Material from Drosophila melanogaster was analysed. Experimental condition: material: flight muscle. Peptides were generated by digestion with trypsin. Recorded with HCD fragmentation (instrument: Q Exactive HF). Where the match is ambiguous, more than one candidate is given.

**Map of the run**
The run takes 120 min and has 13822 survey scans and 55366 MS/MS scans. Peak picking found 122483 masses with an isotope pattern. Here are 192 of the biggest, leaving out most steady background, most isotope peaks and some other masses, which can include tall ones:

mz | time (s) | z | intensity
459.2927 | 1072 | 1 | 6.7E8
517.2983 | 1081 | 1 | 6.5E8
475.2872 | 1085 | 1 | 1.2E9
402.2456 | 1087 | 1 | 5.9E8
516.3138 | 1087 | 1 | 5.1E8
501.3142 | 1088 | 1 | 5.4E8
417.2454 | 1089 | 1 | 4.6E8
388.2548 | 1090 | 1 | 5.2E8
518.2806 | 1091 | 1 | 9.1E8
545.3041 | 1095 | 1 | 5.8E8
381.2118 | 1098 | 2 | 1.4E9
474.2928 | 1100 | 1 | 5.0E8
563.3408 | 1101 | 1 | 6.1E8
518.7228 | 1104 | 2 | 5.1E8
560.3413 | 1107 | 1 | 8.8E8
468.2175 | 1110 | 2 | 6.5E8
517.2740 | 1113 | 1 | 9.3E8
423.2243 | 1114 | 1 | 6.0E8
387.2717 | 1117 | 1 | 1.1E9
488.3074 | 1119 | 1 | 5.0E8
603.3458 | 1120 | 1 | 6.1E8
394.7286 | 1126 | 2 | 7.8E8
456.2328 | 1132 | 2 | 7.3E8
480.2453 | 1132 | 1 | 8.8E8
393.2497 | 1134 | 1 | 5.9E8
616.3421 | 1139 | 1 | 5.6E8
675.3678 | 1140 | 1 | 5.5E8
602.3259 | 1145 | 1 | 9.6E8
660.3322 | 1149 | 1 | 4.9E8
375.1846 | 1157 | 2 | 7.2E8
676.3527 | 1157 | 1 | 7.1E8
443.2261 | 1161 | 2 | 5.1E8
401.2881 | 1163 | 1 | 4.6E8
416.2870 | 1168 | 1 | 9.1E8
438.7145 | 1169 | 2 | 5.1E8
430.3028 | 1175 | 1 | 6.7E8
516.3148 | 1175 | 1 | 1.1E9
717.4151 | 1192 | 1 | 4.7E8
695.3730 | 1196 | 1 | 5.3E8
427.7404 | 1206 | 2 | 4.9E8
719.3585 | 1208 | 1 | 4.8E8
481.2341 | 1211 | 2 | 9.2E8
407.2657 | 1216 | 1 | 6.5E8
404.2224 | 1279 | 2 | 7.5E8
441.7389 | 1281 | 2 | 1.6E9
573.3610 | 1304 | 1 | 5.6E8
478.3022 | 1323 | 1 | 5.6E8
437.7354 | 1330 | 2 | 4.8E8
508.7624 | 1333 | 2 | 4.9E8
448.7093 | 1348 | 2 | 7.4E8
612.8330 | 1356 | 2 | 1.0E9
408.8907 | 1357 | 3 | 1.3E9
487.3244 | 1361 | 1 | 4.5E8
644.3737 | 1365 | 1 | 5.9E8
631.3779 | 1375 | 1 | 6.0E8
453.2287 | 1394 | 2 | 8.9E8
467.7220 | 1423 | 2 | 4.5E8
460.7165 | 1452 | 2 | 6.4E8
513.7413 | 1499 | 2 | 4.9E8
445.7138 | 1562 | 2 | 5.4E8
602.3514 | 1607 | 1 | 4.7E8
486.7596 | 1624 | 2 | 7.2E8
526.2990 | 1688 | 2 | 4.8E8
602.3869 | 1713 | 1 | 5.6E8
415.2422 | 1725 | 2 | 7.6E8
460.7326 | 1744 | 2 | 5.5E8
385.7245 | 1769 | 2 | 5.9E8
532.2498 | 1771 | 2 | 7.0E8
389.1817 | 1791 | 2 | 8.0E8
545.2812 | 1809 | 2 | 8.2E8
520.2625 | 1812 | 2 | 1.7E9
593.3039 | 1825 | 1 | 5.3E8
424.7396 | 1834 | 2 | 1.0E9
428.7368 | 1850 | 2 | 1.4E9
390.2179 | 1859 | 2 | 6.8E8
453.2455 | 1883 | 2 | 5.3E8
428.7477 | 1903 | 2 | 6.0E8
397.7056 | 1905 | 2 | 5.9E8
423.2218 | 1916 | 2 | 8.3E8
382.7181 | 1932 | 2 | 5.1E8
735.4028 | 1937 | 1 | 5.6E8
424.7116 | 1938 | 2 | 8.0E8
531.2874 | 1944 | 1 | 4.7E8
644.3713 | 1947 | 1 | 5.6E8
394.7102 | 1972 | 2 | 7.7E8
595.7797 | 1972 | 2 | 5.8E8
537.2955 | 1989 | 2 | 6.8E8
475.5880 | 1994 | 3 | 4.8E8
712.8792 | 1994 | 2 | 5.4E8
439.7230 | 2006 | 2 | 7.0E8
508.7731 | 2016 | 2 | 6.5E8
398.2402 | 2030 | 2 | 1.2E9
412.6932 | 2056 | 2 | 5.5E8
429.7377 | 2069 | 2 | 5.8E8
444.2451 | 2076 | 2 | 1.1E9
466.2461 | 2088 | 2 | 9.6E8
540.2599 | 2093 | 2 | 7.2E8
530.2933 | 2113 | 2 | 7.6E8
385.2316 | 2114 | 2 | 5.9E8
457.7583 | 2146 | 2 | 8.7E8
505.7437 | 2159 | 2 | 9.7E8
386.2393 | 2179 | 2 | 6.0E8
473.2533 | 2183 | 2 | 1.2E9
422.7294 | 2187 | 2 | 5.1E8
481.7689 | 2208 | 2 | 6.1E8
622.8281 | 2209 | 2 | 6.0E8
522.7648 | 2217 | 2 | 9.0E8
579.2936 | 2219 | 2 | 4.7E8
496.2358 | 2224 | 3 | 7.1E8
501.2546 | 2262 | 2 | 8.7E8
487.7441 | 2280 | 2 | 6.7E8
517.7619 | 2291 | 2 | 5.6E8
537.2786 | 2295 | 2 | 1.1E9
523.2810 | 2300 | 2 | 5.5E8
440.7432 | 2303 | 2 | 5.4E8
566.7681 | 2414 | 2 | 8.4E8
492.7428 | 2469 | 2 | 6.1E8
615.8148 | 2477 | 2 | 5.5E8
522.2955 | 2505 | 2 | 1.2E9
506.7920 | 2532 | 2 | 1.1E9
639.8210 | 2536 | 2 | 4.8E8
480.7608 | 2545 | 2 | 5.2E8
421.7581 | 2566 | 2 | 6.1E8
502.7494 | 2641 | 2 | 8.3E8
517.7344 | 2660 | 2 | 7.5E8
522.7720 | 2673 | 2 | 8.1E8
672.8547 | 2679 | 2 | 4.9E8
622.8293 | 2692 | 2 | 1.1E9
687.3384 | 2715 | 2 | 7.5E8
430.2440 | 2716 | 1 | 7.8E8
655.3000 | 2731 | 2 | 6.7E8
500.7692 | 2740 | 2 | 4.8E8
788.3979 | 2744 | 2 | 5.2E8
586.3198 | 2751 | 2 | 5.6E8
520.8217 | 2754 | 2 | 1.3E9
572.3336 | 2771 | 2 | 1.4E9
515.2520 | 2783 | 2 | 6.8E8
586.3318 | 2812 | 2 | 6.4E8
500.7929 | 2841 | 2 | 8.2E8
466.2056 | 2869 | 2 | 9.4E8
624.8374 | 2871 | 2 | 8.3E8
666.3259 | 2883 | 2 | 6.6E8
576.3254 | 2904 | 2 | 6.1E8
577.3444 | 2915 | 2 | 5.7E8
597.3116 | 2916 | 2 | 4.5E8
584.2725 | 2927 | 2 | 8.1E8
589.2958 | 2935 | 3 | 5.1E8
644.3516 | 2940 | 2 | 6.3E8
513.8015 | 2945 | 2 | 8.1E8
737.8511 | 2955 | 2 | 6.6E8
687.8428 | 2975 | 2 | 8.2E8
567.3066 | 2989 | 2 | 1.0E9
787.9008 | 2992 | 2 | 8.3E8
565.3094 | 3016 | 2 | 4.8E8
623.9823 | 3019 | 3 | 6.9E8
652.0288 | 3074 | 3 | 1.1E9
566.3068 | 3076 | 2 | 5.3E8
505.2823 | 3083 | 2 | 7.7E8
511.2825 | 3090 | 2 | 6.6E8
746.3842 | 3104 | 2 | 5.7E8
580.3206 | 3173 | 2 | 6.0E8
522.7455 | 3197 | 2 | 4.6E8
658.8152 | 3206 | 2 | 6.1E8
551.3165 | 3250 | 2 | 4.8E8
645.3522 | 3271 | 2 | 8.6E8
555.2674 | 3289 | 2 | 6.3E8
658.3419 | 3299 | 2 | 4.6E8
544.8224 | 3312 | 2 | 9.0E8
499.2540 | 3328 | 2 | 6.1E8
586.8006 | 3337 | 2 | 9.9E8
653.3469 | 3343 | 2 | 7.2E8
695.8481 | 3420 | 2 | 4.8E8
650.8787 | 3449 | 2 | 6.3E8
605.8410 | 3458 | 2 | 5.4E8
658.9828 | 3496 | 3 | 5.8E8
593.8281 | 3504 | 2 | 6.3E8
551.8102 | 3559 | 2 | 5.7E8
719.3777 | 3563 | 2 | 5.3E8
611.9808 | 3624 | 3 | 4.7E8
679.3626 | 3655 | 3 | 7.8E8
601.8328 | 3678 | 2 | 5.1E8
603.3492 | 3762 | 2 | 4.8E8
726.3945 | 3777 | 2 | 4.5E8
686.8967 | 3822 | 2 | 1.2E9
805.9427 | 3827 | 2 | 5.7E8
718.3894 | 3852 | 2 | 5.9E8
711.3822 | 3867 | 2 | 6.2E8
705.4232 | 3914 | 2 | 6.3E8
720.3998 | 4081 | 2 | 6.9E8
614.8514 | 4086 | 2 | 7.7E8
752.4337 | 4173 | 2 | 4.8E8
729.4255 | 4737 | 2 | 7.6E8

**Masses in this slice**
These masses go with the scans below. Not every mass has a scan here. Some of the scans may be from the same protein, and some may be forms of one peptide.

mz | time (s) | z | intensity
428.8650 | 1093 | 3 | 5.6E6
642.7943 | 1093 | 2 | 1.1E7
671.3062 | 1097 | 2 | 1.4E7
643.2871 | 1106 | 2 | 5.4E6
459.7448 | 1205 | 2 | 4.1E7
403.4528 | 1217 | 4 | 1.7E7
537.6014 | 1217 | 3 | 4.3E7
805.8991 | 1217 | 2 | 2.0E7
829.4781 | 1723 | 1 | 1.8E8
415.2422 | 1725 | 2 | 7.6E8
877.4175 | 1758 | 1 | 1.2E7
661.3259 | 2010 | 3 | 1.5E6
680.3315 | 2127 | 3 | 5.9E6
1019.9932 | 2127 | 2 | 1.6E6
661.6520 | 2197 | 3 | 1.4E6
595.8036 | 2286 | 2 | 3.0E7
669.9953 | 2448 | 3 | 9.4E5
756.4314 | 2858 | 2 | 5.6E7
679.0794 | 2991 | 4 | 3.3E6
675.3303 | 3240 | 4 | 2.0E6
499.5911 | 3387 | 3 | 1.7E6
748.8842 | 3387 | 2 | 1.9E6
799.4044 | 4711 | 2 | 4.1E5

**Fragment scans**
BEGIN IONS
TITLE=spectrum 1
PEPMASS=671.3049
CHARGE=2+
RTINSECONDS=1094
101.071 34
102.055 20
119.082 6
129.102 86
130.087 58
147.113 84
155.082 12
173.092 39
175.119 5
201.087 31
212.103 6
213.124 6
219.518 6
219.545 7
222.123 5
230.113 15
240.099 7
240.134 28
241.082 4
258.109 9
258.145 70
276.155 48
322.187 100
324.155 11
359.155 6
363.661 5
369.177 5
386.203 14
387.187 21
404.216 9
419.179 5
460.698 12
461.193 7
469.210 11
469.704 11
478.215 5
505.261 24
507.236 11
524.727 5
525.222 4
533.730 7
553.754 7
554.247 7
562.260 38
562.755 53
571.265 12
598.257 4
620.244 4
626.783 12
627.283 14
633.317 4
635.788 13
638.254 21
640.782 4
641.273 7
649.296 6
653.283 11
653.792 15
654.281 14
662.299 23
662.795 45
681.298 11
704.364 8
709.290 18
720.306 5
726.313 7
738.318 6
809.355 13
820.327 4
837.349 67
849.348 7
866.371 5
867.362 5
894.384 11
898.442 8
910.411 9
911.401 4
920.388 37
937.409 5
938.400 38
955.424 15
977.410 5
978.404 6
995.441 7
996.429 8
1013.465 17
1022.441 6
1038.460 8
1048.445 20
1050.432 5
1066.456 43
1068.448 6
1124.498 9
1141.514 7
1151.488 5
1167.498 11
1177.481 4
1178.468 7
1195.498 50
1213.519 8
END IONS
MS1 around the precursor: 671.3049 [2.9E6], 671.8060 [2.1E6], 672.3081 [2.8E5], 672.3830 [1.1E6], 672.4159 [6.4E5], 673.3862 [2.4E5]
Peak labels: 147.113 -> y1, 276.155 -> y2, 404.216 -> y3, 505.261 -> y4, 633.317 -> y5, 704.364 -> y6, 898.442 -> y7, 1013.465 -> y8, 507.236 -> y8++, 571.265 -> y9++, 635.788 -> y10++, 201.087 -> b2, 638.254 -> b5, 709.290 -> b6, 837.349 -> b7, 419.179 -> b7++, 938.400 -> b8, 469.704 -> b8++, 1066.456 -> b9, 533.730 -> b9++, 1195.498 -> b10, 598.257 -> b10++, 129.102 -> y1-H2O, 130.087 -> y1-NH3, 258.145 -> y2-H2O, 386.203 -> y3-H2O, 387.187 -> y3-NH3, 1124.498 -> y9-NH3, 562.260 -> y9-H2O++, 562.755 -> y9-NH3++, 626.783 -> y10-H2O++, 620.244 -> b5-H2O, 820.327 -> b7-NH3, 920.388 -> b8-H2O, 460.698 -> b8-H2O++, 461.193 -> b8-NH3++, 1048.445 -> b9-H2O, 524.727 -> b9-H2O++, 525.222 -> b9-NH3++, 1177.481 -> b10-H2O, 1178.468 -> b10-NH3, 173.092 -> a2, 681.298 -> a6, 809.355 -> a7, 1038.460 -> a9, 1167.498 -> a10, 662.299 -> prec-H2O++, 662.795 -> prec-NH3++, 212.103 -> internal QT-H2O, 230.113 -> internal QT, 240.099 -> internal EQ-H2O, 258.109 -> internal EQ, 359.155 -> internal TQE, 101.071 -> Q immonium, 102.055 -> E immonium, 627.283 -> y10-H2O++ M+1
Peptide call: AEQDH[Carbamidomethyl]AQTQEK
ID confidence: leaning
From: Myosin heavy chain, muscle (Mhc, P05661), if the peptide is right

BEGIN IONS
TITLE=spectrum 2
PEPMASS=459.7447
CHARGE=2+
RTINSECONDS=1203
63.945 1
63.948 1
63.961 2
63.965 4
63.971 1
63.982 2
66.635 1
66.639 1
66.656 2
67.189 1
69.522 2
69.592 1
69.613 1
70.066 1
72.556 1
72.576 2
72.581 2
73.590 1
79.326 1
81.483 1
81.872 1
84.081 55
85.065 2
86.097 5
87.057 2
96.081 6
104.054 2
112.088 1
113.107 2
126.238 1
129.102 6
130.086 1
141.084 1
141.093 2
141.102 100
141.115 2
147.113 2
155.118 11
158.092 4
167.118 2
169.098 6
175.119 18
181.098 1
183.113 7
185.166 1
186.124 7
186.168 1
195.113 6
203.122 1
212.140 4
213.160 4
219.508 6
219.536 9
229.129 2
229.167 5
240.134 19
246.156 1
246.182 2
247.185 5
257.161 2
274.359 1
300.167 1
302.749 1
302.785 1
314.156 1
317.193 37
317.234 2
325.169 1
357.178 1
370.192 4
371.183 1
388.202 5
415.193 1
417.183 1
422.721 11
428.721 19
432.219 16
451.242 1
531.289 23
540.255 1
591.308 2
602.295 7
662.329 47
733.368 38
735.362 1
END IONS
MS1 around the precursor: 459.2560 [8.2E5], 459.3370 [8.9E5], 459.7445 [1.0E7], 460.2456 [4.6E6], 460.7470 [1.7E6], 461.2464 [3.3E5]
Peak labels: 175.119 -> y1, 246.156 -> y2, 317.193 -> y3, 432.219 -> y4, 531.289 -> y5, 662.329 -> y6, 733.368 -> y7, 257.161 -> b2, 388.202 -> b3, 602.295 -> b5, 158.092 -> y1-NH3, 229.129 -> y2-NH3, 300.167 -> y3-NH3, 415.193 -> y4-NH3, 240.134 -> b2-NH3, 370.192 -> b3-H2O, 229.167 -> a2, 357.178 -> internal VDAA, 417.183 -> internal AMVD, 104.054 -> M immonium, 112.088 -> R-NH3 immonium
Peptide call: K[Carbamidomethyl]AMVDAAR
ID confidence: leaning
Other possibilities: [Carbamidomethyl]-KAMVDAAR (doubtful)
From: Myosin heavy chain, muscle (Mhc, P05661)

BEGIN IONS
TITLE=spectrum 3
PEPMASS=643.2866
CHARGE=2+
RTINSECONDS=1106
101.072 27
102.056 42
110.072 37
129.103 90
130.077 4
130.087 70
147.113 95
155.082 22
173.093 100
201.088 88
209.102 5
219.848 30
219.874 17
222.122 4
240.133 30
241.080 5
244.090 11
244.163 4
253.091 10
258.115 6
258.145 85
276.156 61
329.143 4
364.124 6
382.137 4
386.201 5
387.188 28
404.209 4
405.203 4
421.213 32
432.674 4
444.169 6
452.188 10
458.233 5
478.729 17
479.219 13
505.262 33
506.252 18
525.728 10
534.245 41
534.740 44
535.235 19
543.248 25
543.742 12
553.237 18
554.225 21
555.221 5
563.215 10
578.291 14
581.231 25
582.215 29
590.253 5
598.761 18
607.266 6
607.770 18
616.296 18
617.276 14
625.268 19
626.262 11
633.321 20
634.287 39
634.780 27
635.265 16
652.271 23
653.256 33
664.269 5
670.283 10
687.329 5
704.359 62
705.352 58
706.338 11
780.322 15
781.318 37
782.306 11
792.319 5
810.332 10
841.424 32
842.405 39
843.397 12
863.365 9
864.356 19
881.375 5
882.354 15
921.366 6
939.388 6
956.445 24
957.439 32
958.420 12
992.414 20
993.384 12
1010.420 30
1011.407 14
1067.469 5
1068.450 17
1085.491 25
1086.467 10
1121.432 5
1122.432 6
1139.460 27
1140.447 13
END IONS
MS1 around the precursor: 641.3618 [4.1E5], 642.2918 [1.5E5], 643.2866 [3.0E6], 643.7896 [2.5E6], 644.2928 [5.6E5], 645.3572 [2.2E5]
Peak labels: 147.113 -> y1, 276.156 -> y2, 505.262 -> y4, 633.321 -> y5, 704.359 -> y6, 841.424 -> y7, 421.213 -> y7++, 956.445 -> y8, 478.729 -> y8++, 1085.491 -> y9, 543.248 -> y9++, 607.770 -> y10++, 201.088 -> b2, 582.215 -> b5, 653.256 -> b6, 781.318 -> b7, 882.354 -> b8, 1010.420 -> b9, 1139.460 -> b10, 129.103 -> y1-H2O, 130.087 -> y1-NH3, 258.145 -> y2-H2O, 386.201 -> y3-H2O, 387.188 -> y3-NH3, 616.296 -> y5-NH3, 687.329 -> y6-NH3, 1067.469 -> y9-H2O, 1068.450 -> y9-NH3, 534.245 -> y9-H2O++, 534.740 -> y9-NH3++, 598.761 -> y10-H2O++, 864.356 -> b8-H2O, 432.674 -> b8-H2O++, 992.414 -> b9-H2O, 993.384 -> b9-NH3, 1122.432 -> b10-NH3, 173.093 -> a2, 554.225 -> a5, 634.287 -> prec-H2O++, 634.780 -> prec-NH3++, 209.102 -> internal HA, 253.091 -> internal DH, 382.137 -> internal Q[Deamidated]DH, 452.188 -> internal DHAQ, 101.072 -> Q immonium, 102.056 -> E immonium, 110.072 -> H immonium
Peptide call: AEQ[Deamidated]DHAQTQEK
ID confidence: leaning
Other possibilities: AEQDHAQTQ[Deamidated]EK (doubtful)
From: Myosin heavy chain, muscle (Mhc, P05661)

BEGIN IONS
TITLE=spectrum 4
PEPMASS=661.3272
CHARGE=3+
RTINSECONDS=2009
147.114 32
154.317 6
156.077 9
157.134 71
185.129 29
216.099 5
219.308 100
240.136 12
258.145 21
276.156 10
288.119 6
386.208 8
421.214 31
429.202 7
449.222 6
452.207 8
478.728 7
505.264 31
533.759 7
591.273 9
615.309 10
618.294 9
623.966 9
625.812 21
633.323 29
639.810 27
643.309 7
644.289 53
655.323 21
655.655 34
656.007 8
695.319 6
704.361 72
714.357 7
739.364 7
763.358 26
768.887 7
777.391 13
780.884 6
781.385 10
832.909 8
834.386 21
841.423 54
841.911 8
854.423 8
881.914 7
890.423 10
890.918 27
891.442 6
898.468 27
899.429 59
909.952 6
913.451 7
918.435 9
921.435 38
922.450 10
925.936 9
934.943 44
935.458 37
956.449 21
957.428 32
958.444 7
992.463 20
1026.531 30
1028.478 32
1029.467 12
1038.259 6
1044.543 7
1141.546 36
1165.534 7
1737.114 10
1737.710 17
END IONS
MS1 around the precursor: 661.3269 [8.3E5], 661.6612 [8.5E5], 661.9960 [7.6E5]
Peak labels: 147.114 -> y1, 276.156 -> y2, 505.264 -> y4, 633.323 -> y5, 704.361 -> y6, 841.423 -> y7, 421.214 -> y7++, 956.449 -> y8, 478.728 -> y8++, 777.391 -> y13++, 841.911 -> y14++, 899.429 -> y15++, 934.943 -> y16++, 185.129 -> b2, 429.202 -> b4, 898.468 -> b8, 1026.531 -> b9, 1141.546 -> b10, 639.810 -> b11++, 739.364 -> b13++, 918.435 -> b16++, 258.145 -> y2-H2O, 386.208 -> y3-H2O, 615.309 -> y5-H2O, 832.909 -> y14-H2O++, 890.423 -> y15-H2O++, 890.918 -> y15-NH3++, 925.936 -> y16-H2O++, 780.884 -> b14-H2O++, 157.134 -> a2, 655.323 -> prec-H2O+++, 655.655 -> prec-NH3+++, 781.385 -> b14-H2O++ M+1
Peptide call: LADELRAEQDHAQTQEK
ID confidence: confident
From: Myosin heavy chain, muscle (Mhc, P05661)

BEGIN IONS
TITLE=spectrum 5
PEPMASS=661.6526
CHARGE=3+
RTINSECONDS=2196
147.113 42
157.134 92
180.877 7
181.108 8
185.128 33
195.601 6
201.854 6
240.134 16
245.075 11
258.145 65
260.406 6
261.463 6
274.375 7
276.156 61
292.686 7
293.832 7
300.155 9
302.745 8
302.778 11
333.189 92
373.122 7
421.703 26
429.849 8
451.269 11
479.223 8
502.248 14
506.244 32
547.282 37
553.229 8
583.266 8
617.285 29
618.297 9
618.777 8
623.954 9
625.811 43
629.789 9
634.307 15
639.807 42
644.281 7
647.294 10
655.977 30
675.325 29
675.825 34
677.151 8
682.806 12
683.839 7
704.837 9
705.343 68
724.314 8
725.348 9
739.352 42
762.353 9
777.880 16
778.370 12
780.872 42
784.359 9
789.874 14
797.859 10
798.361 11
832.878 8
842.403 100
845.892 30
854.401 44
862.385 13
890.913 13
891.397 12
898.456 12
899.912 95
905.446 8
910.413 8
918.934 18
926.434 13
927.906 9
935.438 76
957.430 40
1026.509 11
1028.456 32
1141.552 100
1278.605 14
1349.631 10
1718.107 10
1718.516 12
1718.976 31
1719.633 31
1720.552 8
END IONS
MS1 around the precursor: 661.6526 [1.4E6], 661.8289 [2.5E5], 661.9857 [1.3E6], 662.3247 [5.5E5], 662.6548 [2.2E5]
Against scan 4, this peptide measures about 0.98 Da heavier. Shared peaks include that scan's b2, b8, b9, b10, b11++, b13++, y1 and y2. Shifted by that mass, divided by the ion's charge: that scan's b16++ to 918.934, y4 to 506.244, y5 to 634.307, y6 to 705.343, y7 to 842.403.
Peak labels: 147.113 -> y1, 276.156 -> y2, 506.244 -> y4, 634.307 -> y5, 705.343 -> y6, 842.403 -> y7, 421.703 -> y7++, 957.430 -> y8, 479.223 -> y8++, 777.880 -> y13++, 899.912 -> y15++, 935.438 -> y16++, 623.954 -> y16+++, 185.128 -> b2, 300.155 -> b3, 898.456 -> b8, 1026.509 -> b9, 1141.552 -> b10, 1278.605 -> b11, 639.807 -> b11++, 1349.631 -> b12, 675.325 -> b12++, 739.352 -> b13++, 789.874 -> b14++, 854.401 -> b15++, 918.934 -> b16++, 258.145 -> y2-H2O, 617.285 -> y5-NH3, 890.913 -> y15-H2O++, 891.397 -> y15-NH3++, 926.434 -> y16-H2O++, 780.872 -> b14-H2O++, 845.892 -> b15-NH3++, 910.413 -> b16-NH3++, 157.134 -> a2, 655.977 -> prec-NH3+++, 245.075 -> internal DE, 675.825 -> b12++ M+1
Peptide call: LADELRAEQDHAQTQ[Deamidated]EK
ID confidence: confident
From: Myosin heavy chain, muscle (Mhc, P05661)

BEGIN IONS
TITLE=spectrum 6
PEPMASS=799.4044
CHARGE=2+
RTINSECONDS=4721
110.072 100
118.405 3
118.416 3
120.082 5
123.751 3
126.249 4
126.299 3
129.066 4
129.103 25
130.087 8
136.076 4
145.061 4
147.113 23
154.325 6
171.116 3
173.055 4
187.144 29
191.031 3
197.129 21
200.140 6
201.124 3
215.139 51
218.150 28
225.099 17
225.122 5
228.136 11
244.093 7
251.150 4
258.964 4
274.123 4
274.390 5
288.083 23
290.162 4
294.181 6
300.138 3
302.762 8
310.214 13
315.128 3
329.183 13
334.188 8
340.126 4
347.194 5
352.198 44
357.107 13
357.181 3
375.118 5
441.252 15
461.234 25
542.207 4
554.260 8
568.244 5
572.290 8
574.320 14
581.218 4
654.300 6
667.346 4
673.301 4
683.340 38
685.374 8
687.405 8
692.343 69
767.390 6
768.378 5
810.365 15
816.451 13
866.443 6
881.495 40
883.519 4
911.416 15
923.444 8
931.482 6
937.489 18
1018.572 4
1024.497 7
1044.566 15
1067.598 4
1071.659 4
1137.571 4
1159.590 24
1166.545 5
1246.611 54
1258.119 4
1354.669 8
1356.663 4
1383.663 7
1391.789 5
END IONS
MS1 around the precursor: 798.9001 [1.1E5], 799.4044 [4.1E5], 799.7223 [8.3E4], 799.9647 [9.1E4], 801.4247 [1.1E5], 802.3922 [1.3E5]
Peak labels: 147.113 -> y1, 218.150 -> y2, 347.194 -> y3, 461.234 -> y4, 574.320 -> y5, 687.405 -> y6, 816.451 -> y7, 931.482 -> y8, 1044.566 -> y9, 1159.590 -> y10, 1246.611 -> y11, 1383.663 -> y12, 692.343 -> y12++, 215.139 -> b2, 352.198 -> b3, 554.260 -> b5, 667.346 -> b6, 911.416 -> b8, 1024.497 -> b9, 1137.571 -> b10, 129.103 -> y1-H2O, 130.087 -> y1-NH3, 200.140 -> y2-H2O, 201.124 -> y2-NH3, 329.183 -> y3-H2O, 683.340 -> y12-H2O++, 197.129 -> b2-H2O, 334.188 -> b3-H2O, 187.144 -> a2, 225.099 -> internal HS, 228.136 -> internal LN, 244.093 -> internal NE, 251.150 -> internal LH, 315.128 -> internal NEA, 340.126 -> internal HSD, 110.072 -> H immonium
Peptide call: TLHSDLDELLNEAK
ID confidence: confident
From: Myosin heavy chain, muscle (Mhc, P05661)

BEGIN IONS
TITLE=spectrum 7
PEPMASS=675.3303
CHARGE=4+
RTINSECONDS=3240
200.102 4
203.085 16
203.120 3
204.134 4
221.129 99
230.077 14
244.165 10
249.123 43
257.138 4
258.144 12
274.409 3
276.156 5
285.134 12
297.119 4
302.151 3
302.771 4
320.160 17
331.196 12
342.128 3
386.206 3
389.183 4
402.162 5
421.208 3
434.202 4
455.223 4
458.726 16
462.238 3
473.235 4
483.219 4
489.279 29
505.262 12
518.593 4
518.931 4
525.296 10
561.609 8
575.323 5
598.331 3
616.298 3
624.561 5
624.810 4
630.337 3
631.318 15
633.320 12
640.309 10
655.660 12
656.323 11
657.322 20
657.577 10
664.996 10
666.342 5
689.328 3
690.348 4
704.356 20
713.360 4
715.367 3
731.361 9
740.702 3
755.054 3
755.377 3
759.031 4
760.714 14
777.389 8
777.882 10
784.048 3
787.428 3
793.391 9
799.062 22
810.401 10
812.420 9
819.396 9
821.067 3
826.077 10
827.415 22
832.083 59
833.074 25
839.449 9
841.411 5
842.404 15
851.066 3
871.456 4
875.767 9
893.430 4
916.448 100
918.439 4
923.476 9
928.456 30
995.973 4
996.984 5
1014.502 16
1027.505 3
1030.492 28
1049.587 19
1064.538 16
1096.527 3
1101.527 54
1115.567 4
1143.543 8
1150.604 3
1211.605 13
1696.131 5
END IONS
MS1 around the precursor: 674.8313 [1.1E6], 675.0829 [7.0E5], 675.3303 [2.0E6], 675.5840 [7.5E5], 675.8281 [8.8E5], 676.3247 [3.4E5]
Peak labels: 276.156 -> y2, 505.262 -> y4, 633.320 -> y5, 704.356 -> y6, 841.411 -> y7, 421.208 -> y7++, 777.389 -> y13++, 518.593 -> y13+++, 561.609 -> y14+++, 713.360 -> y18+++, 760.714 -> y20+++, 799.062 -> y21+++, 832.083 -> y22+++, 875.767 -> y23+++, 203.085 -> b2, 302.151 -> b3, 715.367 -> b7, 1014.502 -> b10, 1143.543 -> b11, 928.456 -> b17++, 996.984 -> b18++, 664.996 -> b18+++, 1096.527 -> b20++, 731.361 -> b20+++, 258.144 -> y2-H2O, 386.206 -> y3-H2O, 616.298 -> y5-NH3, 518.931 -> y13+++ M+1
Peptide call: AMVDAARLADELRAEQDHAQTQEK at M+2
ID confidence: fairly confident
From: Myosin heavy chain, muscle (Mhc, P05661)

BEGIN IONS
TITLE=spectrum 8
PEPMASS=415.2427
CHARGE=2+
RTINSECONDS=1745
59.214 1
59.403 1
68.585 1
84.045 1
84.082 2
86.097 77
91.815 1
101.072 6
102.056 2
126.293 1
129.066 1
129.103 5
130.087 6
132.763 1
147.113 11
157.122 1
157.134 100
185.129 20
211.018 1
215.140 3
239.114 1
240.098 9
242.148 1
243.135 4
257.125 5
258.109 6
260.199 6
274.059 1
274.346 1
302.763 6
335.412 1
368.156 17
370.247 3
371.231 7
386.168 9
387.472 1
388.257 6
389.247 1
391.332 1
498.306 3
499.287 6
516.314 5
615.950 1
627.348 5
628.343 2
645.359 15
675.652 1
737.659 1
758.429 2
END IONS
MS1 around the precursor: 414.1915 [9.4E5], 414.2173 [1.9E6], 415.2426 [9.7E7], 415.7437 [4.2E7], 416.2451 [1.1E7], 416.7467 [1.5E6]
Peak labels: 147.113 -> y1, 260.199 -> y2, 388.257 -> y3, 516.314 -> y4, 645.359 -> y5, 185.129 -> b2, 129.103 -> y1-H2O, 130.087 -> y1-NH3, 370.247 -> y3-H2O, 371.231 -> y3-NH3, 498.306 -> y4-H2O, 499.287 -> y4-NH3, 627.348 -> y5-H2O, 157.134 -> a2, 215.140 -> internal LE-CO, 240.098 -> internal EQ-H2O, 242.148 -> internal QI, 243.135 -> internal LE, 257.125 -> internal QQ, 258.109 -> internal EQ, 368.156 -> internal EQQ-H2O, 386.168 -> internal EQQ, 84.045 -> E-H2O immonium, 84.082 -> K-NH3 immonium, 86.097 -> L/I immonium, 101.072 -> Q immonium, 102.056 -> E immonium
Peptide call: ALEQQIK
ID confidence: confident
From: Myosin heavy chain, muscle (Mhc, P05661)

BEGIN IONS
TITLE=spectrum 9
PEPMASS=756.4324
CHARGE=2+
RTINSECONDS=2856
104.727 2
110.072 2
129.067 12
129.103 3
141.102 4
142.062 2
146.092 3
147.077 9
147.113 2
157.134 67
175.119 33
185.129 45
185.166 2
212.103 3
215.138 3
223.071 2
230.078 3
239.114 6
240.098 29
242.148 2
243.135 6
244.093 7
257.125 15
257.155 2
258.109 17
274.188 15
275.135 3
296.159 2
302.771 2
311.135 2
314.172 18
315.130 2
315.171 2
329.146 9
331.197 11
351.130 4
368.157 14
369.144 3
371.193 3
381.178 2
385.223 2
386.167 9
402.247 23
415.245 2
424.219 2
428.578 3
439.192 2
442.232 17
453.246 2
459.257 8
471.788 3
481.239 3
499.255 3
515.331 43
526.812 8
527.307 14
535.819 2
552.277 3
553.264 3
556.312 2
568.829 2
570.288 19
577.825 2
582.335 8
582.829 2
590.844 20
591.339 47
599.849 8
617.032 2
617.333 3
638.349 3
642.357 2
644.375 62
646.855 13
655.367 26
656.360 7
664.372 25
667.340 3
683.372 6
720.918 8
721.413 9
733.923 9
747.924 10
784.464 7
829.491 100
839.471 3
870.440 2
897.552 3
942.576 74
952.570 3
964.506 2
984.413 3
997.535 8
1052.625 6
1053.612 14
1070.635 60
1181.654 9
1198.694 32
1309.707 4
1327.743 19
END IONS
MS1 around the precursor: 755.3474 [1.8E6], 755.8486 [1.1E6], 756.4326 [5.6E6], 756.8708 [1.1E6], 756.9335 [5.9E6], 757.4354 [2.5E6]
Compared with scan 8, the neutral mass is about 682.38 Da heavier. Recurring here: that scan's b2. Shifted by that mass: scan 8's y1 to 829.491 (y6 here), y2 to 942.576 (y7 here), y3 to 1070.635 (y8 here), y4 to 1198.694 (y9 here), y5 to 1327.743 (y10 here).
Peak labels: 175.119 -> y1, 274.188 -> y2, 402.247 -> y3, 515.331 -> y4, 644.375 -> y5, 829.491 -> y6, 415.245 -> y6++, 942.576 -> y7, 471.788 -> y7++, 1070.635 -> y8, 535.819 -> y8++, 1198.694 -> y9, 599.849 -> y9++, 1327.743 -> y10, 664.372 -> y10++, 720.918 -> y11++, 185.129 -> b2, 314.172 -> b3, 442.232 -> b4, 570.288 -> b5, 683.372 -> b6, 997.535 -> b8, 385.223 -> y3-NH3, 1052.625 -> y8-H2O, 1053.612 -> y8-NH3, 526.812 -> y8-H2O++, 527.307 -> y8-NH3++, 590.844 -> y9-H2O++, 591.339 -> y9-NH3++, 655.367 -> y10-H2O++, 296.159 -> b3-H2O, 424.219 -> b4-H2O, 552.277 -> b5-H2O, 553.264 -> b5-NH3, 157.134 -> a2, 747.924 -> prec-NH3++, 215.138 -> internal LE-CO, 240.098 -> internal EQ-H2O, 243.135 -> internal LE, 257.125 -> internal QQ, 258.109 -> internal EQ, 368.157 -> internal EQQ-H2O, 371.193 -> internal LEQ, 386.167 -> internal EQQ, 499.255 -> internal LEQQ, 556.312 -> internal QIK[Carbamidomethyl]E
Peptide call: ALEQQIK[Carbamidomethyl]ELQVR
ID confidence: leaning
From: Myosin heavy chain, muscle (Mhc, P05661), if the peptide is right

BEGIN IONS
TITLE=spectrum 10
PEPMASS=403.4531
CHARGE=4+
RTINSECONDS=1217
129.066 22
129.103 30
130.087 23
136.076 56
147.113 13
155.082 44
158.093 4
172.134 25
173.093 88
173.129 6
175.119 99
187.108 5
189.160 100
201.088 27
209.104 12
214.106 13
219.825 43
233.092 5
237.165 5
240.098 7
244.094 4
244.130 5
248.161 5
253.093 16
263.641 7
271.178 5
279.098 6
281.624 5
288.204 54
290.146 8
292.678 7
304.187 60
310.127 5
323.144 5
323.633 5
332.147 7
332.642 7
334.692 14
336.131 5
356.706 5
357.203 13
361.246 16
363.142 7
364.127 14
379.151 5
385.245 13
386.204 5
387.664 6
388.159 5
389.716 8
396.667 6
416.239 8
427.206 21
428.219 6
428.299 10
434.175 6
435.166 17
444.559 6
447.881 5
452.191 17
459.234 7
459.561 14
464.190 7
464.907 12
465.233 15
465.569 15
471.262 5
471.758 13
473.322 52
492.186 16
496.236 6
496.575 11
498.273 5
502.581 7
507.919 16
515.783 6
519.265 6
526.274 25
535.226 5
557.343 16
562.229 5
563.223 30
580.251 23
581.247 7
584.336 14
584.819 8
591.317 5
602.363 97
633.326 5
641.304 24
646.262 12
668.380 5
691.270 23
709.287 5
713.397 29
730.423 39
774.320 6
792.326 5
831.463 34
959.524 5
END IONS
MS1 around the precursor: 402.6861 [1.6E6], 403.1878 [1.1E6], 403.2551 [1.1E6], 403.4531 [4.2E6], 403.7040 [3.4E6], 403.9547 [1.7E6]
Peak labels: 175.119 -> y1, 288.204 -> y2, 473.322 -> y3, 237.165 -> y3++, 602.363 -> y4, 730.423 -> y5, 831.463 -> y6, 416.239 -> y6++, 959.524 -> y7, 515.783 -> y8++, 428.219 -> y10+++, 201.088 -> b2, 158.093 -> y1-NH3, 271.178 -> y2-NH3, 292.678 -> y4-H2O++, 713.397 -> y5-NH3, 356.706 -> y5-H2O++, 357.203 -> y5-NH3++, 471.262 -> y7-H2O++, 471.758 -> y7-NH3++, 563.223 -> b5-H2O, 173.093 -> a2, 452.191 -> internal QDHA
Peptide call: AEQDHAQTQEK[Carbamidomethyl]LR
ID confidence: fairly confident
From: Myosin heavy chain, muscle (Mhc, P05661)

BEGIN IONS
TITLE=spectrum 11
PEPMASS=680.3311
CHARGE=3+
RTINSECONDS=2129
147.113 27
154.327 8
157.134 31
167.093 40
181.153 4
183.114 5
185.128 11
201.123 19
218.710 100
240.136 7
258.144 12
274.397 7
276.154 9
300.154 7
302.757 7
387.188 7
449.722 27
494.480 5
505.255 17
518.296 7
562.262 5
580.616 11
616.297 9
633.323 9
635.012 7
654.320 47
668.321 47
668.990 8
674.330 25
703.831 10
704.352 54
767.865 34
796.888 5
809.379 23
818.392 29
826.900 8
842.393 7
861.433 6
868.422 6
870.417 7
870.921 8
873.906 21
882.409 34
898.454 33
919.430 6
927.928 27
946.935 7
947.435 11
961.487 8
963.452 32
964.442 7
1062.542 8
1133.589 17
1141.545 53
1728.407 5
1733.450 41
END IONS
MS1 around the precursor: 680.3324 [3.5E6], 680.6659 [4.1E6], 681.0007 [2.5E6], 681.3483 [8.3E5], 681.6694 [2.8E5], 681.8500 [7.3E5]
Against scan 4, the neutral mass is about 57.01 Da heavier. Recurring here: scan 4's b2, b8, b10, y1, y2, y4, y5 and y6. Moved by the same mass, divided by the ion's charge: scan 4's b11++ to 668.321, b13++ to 767.865, b16++ to 946.935, y7++ to 449.722, y14++ to 870.417.
Peak labels: 147.113 -> y1, 276.154 -> y2, 505.255 -> y4, 633.323 -> y5, 704.352 -> y6, 449.722 -> y7++, 870.417 -> y14++, 580.616 -> y14+++, 927.928 -> y15++, 963.452 -> y16++, 185.128 -> b2, 300.154 -> b3, 898.454 -> b8, 1141.545 -> b10, 668.321 -> b11++, 703.831 -> b12++, 767.865 -> b13++, 818.392 -> b14++, 882.409 -> b15++, 946.935 -> b16++, 258.144 -> y2-H2O, 387.188 -> y3-NH3, 616.297 -> y5-NH3, 796.888 -> y13-H2O++, 919.430 -> y15-NH3++, 562.262 -> b10-H2O++, 809.379 -> b14-H2O++, 873.906 -> b15-NH3++, 157.134 -> a2, 674.330 -> prec-H2O+++, 870.921 -> y14++ M+1, 947.435 -> b16++ M+1
Peptide call: LADELRAEQDH[Carbamidomethyl]AQTQEK
ID confidence: fairly confident
From: Myosin heavy chain, muscle (Mhc, P05661)

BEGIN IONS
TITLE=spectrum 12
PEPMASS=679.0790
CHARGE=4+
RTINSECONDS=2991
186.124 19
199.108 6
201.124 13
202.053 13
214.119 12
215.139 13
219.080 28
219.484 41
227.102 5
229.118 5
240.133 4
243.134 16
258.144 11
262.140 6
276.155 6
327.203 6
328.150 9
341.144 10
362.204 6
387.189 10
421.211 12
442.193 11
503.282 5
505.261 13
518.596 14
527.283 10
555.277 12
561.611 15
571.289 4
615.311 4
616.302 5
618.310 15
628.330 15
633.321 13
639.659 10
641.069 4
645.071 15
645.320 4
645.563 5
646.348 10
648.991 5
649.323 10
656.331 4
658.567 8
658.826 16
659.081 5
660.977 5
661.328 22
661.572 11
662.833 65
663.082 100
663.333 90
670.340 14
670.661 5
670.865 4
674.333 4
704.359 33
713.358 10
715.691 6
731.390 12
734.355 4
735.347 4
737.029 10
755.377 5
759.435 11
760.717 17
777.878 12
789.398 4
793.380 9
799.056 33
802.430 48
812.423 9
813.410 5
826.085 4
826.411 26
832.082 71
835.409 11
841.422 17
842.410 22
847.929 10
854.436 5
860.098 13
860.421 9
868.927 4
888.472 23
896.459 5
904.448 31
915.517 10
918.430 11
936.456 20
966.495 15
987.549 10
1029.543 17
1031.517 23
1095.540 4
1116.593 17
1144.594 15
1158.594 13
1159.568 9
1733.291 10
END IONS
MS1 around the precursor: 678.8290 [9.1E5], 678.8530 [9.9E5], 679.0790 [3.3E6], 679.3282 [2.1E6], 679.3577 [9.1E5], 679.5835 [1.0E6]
Peak labels: 276.155 -> y2, 505.261 -> y4, 633.321 -> y5, 704.359 -> y6, 841.422 -> y7, 421.211 -> y7++, 777.878 -> y13++, 842.410 -> y14++, 219.080 -> b2, 670.661 -> b18+++, 737.029 -> b20+++, 258.144 -> y2-H2O, 387.189 -> y3-NH3, 615.311 -> y5-H2O, 616.302 -> y5-NH3, 826.411 -> b8-H2O, 966.495 -> b10-CH4SO, 1095.540 -> b11-CH4SO, 663.082 -> prec-CH4SO++++, 663.333 -> prec-CH4SO++++ M+1
Peptide call: AM[Oxidation]VDAARLADELRAEQ[Deamidated]DHAQTQEK
ID confidence: tentative
Other possibilities: AM[Oxidation]VDAARLADELRAEQDHAQTQEK at M+1 (tentative)
From: Myosin heavy chain, muscle (Mhc, P05661)

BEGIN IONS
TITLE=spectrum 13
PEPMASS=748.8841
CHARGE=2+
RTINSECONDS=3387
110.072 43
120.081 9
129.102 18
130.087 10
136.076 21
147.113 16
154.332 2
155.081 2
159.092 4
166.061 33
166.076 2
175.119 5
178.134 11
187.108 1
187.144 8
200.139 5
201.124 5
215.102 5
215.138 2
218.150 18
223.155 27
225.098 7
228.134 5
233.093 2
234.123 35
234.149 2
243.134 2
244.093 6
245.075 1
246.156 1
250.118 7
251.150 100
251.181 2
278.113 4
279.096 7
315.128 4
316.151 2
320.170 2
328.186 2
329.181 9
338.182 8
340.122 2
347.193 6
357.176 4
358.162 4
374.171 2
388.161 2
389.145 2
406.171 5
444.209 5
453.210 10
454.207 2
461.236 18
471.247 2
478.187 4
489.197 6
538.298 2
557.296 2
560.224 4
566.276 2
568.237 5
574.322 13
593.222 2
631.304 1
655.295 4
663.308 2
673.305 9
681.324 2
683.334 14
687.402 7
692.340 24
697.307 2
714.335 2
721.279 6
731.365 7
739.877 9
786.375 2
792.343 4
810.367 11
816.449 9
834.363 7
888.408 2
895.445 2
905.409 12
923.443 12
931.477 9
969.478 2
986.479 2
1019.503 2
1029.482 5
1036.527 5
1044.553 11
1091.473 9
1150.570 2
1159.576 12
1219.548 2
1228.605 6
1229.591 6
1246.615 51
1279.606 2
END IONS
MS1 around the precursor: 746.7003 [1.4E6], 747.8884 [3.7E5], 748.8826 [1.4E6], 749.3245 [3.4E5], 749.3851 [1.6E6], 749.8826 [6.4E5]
Relative to scan 6, this peptide measures about 101.04 Da lighter. Recurring here: scan 6's y5, y6, y7, y8, y9, y10, y11 and y12++. Moved by the same mass: that scan's b3 to 251.150 (b2 here), b5 to 453.210 (b4 here), b8 to 810.367 (b7 here), b9 to 923.443 (b8 here), b10 to 1036.527 (b9 here).
Peak labels: 147.113 -> y1, 218.150 -> y2, 347.193 -> y3, 461.236 -> y4, 574.322 -> y5, 687.402 -> y6, 816.449 -> y7, 931.477 -> y8, 1044.553 -> y9, 1159.576 -> y10, 1246.615 -> y11, 692.340 -> y12++, 251.150 -> b2, 338.182 -> b3, 453.210 -> b4, 681.324 -> b6, 810.367 -> b7, 923.443 -> b8, 1036.527 -> b9, 1150.570 -> b10, 1279.606 -> b11, 129.102 -> y1-H2O, 130.087 -> y1-NH3, 200.139 -> y2-H2O, 201.124 -> y2-NH3, 329.181 -> y3-H2O, 444.209 -> y4-NH3, 557.296 -> y5-NH3, 1228.605 -> y11-H2O, 1229.591 -> y11-NH3, 683.334 -> y12-H2O++, 320.170 -> b3-H2O, 663.308 -> b6-H2O, 792.343 -> b7-H2O, 631.304 -> b11-H2O++, 223.155 -> a2, 895.445 -> a8, 739.877 -> prec-H2O++, 215.138 -> internal EL-CO, 225.098 -> internal HS, 228.134 -> internal LN, 243.134 -> internal EL, 244.093 -> internal NE, 245.075 -> internal DE, 315.128 -> internal NEA, 316.151 -> internal SDL, 340.122 -> internal HSD, 357.176 -> internal LNE, 358.162 -> internal LDE, 471.247 -> internal LDEL, 110.072 -> H immonium
Peptide call: LHSDLDELLNEAK
ID confidence: confident
From: Myosin heavy chain, muscle (Mhc, P05661)

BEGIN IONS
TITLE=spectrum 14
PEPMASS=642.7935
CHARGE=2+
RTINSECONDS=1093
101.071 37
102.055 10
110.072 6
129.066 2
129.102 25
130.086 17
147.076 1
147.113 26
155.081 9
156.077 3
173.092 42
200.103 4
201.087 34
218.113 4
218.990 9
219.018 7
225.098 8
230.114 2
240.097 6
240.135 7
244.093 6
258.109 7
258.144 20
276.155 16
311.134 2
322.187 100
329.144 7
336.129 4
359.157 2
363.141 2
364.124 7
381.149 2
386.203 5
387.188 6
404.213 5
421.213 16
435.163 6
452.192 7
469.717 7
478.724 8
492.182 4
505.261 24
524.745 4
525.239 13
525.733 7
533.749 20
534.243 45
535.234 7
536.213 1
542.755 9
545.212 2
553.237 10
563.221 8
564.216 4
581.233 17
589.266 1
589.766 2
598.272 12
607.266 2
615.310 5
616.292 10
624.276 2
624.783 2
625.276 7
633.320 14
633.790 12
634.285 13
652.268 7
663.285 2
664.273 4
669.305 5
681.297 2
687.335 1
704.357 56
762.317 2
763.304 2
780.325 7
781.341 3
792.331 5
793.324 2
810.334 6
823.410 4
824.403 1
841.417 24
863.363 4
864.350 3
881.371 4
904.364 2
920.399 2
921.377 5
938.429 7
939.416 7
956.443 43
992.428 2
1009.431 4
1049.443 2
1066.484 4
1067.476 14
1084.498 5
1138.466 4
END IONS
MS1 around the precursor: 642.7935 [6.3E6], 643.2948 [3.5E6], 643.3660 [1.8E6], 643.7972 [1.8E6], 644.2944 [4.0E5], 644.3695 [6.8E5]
Against scan 10, the neutral mass is about 326.21 Da lighter. Shared peaks include that scan's b2. Shifted by that mass: that scan's y3 to 147.113 (y1 here), y4 to 276.155 (y2 here), y5 to 404.213 (y3 here), y6 to 505.261 (y4 here), y7 to 633.320 (y5 here).
Peak labels: 147.113 -> y1, 276.155 -> y2, 404.213 -> y3, 505.261 -> y4, 633.320 -> y5, 704.357 -> y6, 841.417 -> y7, 421.213 -> y7++, 956.443 -> y8, 478.724 -> y8++, 1084.498 -> y9, 542.755 -> y9++, 201.087 -> b2, 329.144 -> b3, 581.233 -> b5, 652.268 -> b6, 780.325 -> b7, 881.371 -> b8, 1009.431 -> b9, 1138.466 -> b10, 129.102 -> y1-H2O, 130.086 -> y1-NH3, 258.144 -> y2-H2O, 386.203 -> y3-H2O, 387.188 -> y3-NH3, 615.310 -> y5-H2O, 616.292 -> y5-NH3, 687.335 -> y6-NH3, 823.410 -> y7-H2O, 938.429 -> y8-H2O, 939.416 -> y8-NH3, 469.717 -> y8-H2O++, 1066.484 -> y9-H2O, 1067.476 -> y9-NH3, 533.749 -> y9-H2O++, 534.243 -> y9-NH3++, 598.272 -> y10-H2O++, 311.134 -> b3-H2O, 563.221 -> b5-H2O, 762.317 -> b7-H2O, 763.304 -> b7-NH3, 863.363 -> b8-H2O, 864.350 -> b8-NH3, 173.092 -> a2, 553.237 -> a5, 624.276 -> a6, 633.790 -> prec-H2O++, 634.285 -> prec-NH3++, 200.103 -> internal AQ, 230.114 -> internal QT, 240.097 -> internal EQ-H2O, 244.093 -> internal QD, 258.109 -> internal EQ, 359.157 -> internal TQE, 381.149 -> internal QDH, 452.192 -> internal QDHA, 101.071 -> Q immonium, 102.055 -> E immonium, 110.072 -> H immonium
Peptide call: AEQDHAQTQEK
ID confidence: confident
From: Myosin heavy chain, muscle (Mhc, P05661)

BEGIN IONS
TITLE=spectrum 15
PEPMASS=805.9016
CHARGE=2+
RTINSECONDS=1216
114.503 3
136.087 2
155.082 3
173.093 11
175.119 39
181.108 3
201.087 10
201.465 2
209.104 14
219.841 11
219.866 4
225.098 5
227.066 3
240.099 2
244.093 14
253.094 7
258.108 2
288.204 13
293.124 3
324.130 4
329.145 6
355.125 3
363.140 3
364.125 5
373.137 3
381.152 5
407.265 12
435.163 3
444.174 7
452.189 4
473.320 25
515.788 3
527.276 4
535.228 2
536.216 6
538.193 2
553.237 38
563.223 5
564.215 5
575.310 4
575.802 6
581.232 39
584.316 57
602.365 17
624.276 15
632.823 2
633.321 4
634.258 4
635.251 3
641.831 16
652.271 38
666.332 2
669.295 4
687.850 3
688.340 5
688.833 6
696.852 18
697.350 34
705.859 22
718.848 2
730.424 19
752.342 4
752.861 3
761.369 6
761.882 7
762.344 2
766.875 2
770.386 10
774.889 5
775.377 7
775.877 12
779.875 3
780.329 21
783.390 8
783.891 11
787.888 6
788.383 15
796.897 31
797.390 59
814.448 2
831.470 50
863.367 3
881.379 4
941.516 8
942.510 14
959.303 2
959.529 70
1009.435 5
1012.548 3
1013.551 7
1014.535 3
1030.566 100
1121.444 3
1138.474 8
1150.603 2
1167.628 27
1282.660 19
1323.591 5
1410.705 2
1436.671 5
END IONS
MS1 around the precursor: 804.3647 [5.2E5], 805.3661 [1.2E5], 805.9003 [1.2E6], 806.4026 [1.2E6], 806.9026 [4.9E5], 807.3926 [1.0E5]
Same neutral mass as scan 10, at another charge and at about the same time. Recurring here: that scan's y1, y2, y3, y4, y5, y6, y7 and y8++.
Peak labels: 175.119 -> y1, 288.204 -> y2, 473.320 -> y3, 602.365 -> y4, 730.424 -> y5, 831.470 -> y6, 959.529 -> y7, 1030.566 -> y8, 515.788 -> y8++, 1167.628 -> y9, 584.316 -> y9++, 1282.660 -> y10, 641.831 -> y10++, 1410.705 -> y11, 705.859 -> y11++, 770.386 -> y12++, 201.087 -> b2, 329.145 -> b3, 444.174 -> b4, 581.232 -> b5, 652.271 -> b6, 780.329 -> b7, 881.379 -> b8, 1009.435 -> b9, 1138.474 -> b10, 1323.591 -> b11, 1436.671 -> b12, 718.848 -> b12++, 814.448 -> y6-NH3, 941.516 -> y7-H2O, 942.510 -> y7-NH3, 1012.548 -> y8-H2O, 1013.551 -> y8-NH3, 1150.603 -> y9-NH3, 575.310 -> y9-H2O++, 575.802 -> y9-NH3++, 632.823 -> y10-H2O++, 633.321 -> y10-NH3++, 696.852 -> y11-H2O++, 697.350 -> y11-NH3++, 761.369 -> y12-H2O++, 563.223 -> b5-H2O, 634.258 -> b6-H2O, 635.251 -> b6-NH3, 863.367 -> b8-H2O, 1121.444 -> b10-NH3, 173.093 -> a2, 553.237 -> a5, 624.276 -> a6, 796.897 -> prec-H2O++, 797.390 -> prec-NH3++, 181.108 -> internal HA-CO, 209.104 -> internal HA, 225.098 -> internal DH-CO, 240.099 -> internal EQ-H2O, 244.093 -> internal QD, 253.094 -> internal DH, 258.108 -> internal EQ, 324.130 -> internal DHA, 355.125 -> internal EQD-H2O, 373.137 -> internal EQD, 381.152 -> internal QDH, 452.189 -> internal QDHA
Peptide call: AEQDHAQTQEK[Carbamidomethyl]LR
ID confidence: fairly confident
From: Myosin heavy chain, muscle (Mhc, P05661)

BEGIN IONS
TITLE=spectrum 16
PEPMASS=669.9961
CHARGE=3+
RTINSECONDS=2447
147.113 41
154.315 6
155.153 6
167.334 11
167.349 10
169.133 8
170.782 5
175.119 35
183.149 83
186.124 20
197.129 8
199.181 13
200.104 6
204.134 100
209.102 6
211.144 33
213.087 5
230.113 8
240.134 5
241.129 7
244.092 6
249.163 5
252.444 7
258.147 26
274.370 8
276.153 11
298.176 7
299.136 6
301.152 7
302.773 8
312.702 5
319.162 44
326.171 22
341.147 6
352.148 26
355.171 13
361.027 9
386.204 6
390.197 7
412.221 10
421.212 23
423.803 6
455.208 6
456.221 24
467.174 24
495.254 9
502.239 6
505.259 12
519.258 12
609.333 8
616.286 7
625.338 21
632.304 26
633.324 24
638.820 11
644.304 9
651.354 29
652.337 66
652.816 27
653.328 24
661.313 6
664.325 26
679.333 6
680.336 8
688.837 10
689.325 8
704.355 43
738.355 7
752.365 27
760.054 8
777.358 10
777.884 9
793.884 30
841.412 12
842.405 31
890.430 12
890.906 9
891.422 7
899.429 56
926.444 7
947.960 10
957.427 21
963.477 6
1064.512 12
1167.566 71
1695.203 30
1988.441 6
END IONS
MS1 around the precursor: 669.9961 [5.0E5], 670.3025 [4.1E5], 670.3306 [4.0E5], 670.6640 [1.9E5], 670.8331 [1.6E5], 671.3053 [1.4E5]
Relative to scan 4, this peptide measures about 26.01 Da heavier. Recurring here: scan 4's y1, y2, y4, y5, y6, y7, y7++ and y15++. Shifted by that mass, divided by the ion's charge: scan 4's b4 to 455.208, b10 to 1167.566, b11++ to 652.816, b13++ to 752.365.
Peak labels: 147.113 -> y1, 276.153 -> y2, 505.259 -> y4, 633.324 -> y5, 704.355 -> y6, 841.412 -> y7, 421.212 -> y7++, 899.429 -> y15++, 211.144 -> b2, 326.171 -> b3, 455.208 -> b4, 1167.566 -> b10, 652.816 -> b11++, 752.365 -> b13++, 258.147 -> y2-H2O, 386.204 -> y3-H2O, 616.286 -> y5-NH3, 890.430 -> y15-H2O++, 890.906 -> y15-NH3++, 926.444 -> y16-NH3++, 644.304 -> b11-NH3++, 679.333 -> b12-H2O++, 793.884 -> b14-H2O++, 183.149 -> a2, 298.176 -> a3, 664.325 -> prec-NH3+++, 200.104 -> internal AQ, 209.102 -> internal HA, 230.113 -> internal QT, 244.092 -> internal QD, 301.152 -> internal AQT
Peptide call: [Delta:H(2)C(2)]-LADELRAEQDHAQTQEK
ID confidence: fairly confident
From: Myosin heavy chain, muscle (Mhc, P05661)

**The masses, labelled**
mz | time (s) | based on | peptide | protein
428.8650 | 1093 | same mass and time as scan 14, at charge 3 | AEQDHAQTQEK | Mhc
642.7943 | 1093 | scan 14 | AEQDHAQTQEK | Mhc
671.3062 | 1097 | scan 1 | AEQDH[Carbamidomethyl]AQTQEK (uncertain) | Mhc, if the peptide is right
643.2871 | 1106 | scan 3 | AEQ[Deamidated]DHAQTQEK (site uncertain) | Mhc
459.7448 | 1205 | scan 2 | K[Carbamidomethyl]AMVDAAR (site uncertain) | Mhc
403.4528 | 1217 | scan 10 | AEQDHAQTQEK[Carbamidomethyl]LR | Mhc
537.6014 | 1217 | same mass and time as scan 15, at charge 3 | AEQDHAQTQEK[Carbamidomethyl]LR | Mhc
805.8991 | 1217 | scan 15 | AEQDHAQTQEK[Carbamidomethyl]LR | Mhc
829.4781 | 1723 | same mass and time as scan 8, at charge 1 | ALEQQIK | Mhc
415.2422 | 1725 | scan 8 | ALEQQIK | Mhc
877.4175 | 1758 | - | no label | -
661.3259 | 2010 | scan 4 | LADELRAEQDHAQTQEK | Mhc
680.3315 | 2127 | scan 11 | LADELRAEQDH[Carbamidomethyl]AQTQEK | Mhc
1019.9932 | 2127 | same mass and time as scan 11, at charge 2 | LADELRAEQDH[Carbamidomethyl]AQTQEK | Mhc
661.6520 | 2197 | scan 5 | LADELRAEQDHAQTQ[Deamidated]EK | Mhc
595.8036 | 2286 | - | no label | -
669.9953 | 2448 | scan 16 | [Delta:H(2)C(2)]-LADELRAEQDHAQTQEK | Mhc
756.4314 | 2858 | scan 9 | ALEQQIK[Carbamidomethyl]ELQVR (uncertain) | Mhc, if the peptide is right
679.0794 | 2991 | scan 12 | AM[Oxidation]VDAARLADELRAEQ[Deamidated]DHAQTQEK (uncertain) | Mhc
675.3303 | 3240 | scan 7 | AMVDAARLADELRAEQDHAQTQEK at M+2 | Mhc
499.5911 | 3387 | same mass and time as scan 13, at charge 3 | LHSDLDELLNEAK | Mhc
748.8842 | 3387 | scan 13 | LHSDLDELLNEAK | Mhc
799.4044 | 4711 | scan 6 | TLHSDLDELLNEAK | Mhc

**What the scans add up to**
- Scans 2, 3, 4, 5, 6, 7, 8, 10, 11, 12, 13, 14, 15 and 16: 8 peptides of Myosin heavy chain, muscle (Mhc, P05661). These scans cover residues 1735-1748, 1756-1782 and 1784-1790 of its 1962 residues. Scans 1 and 9 may belong here too.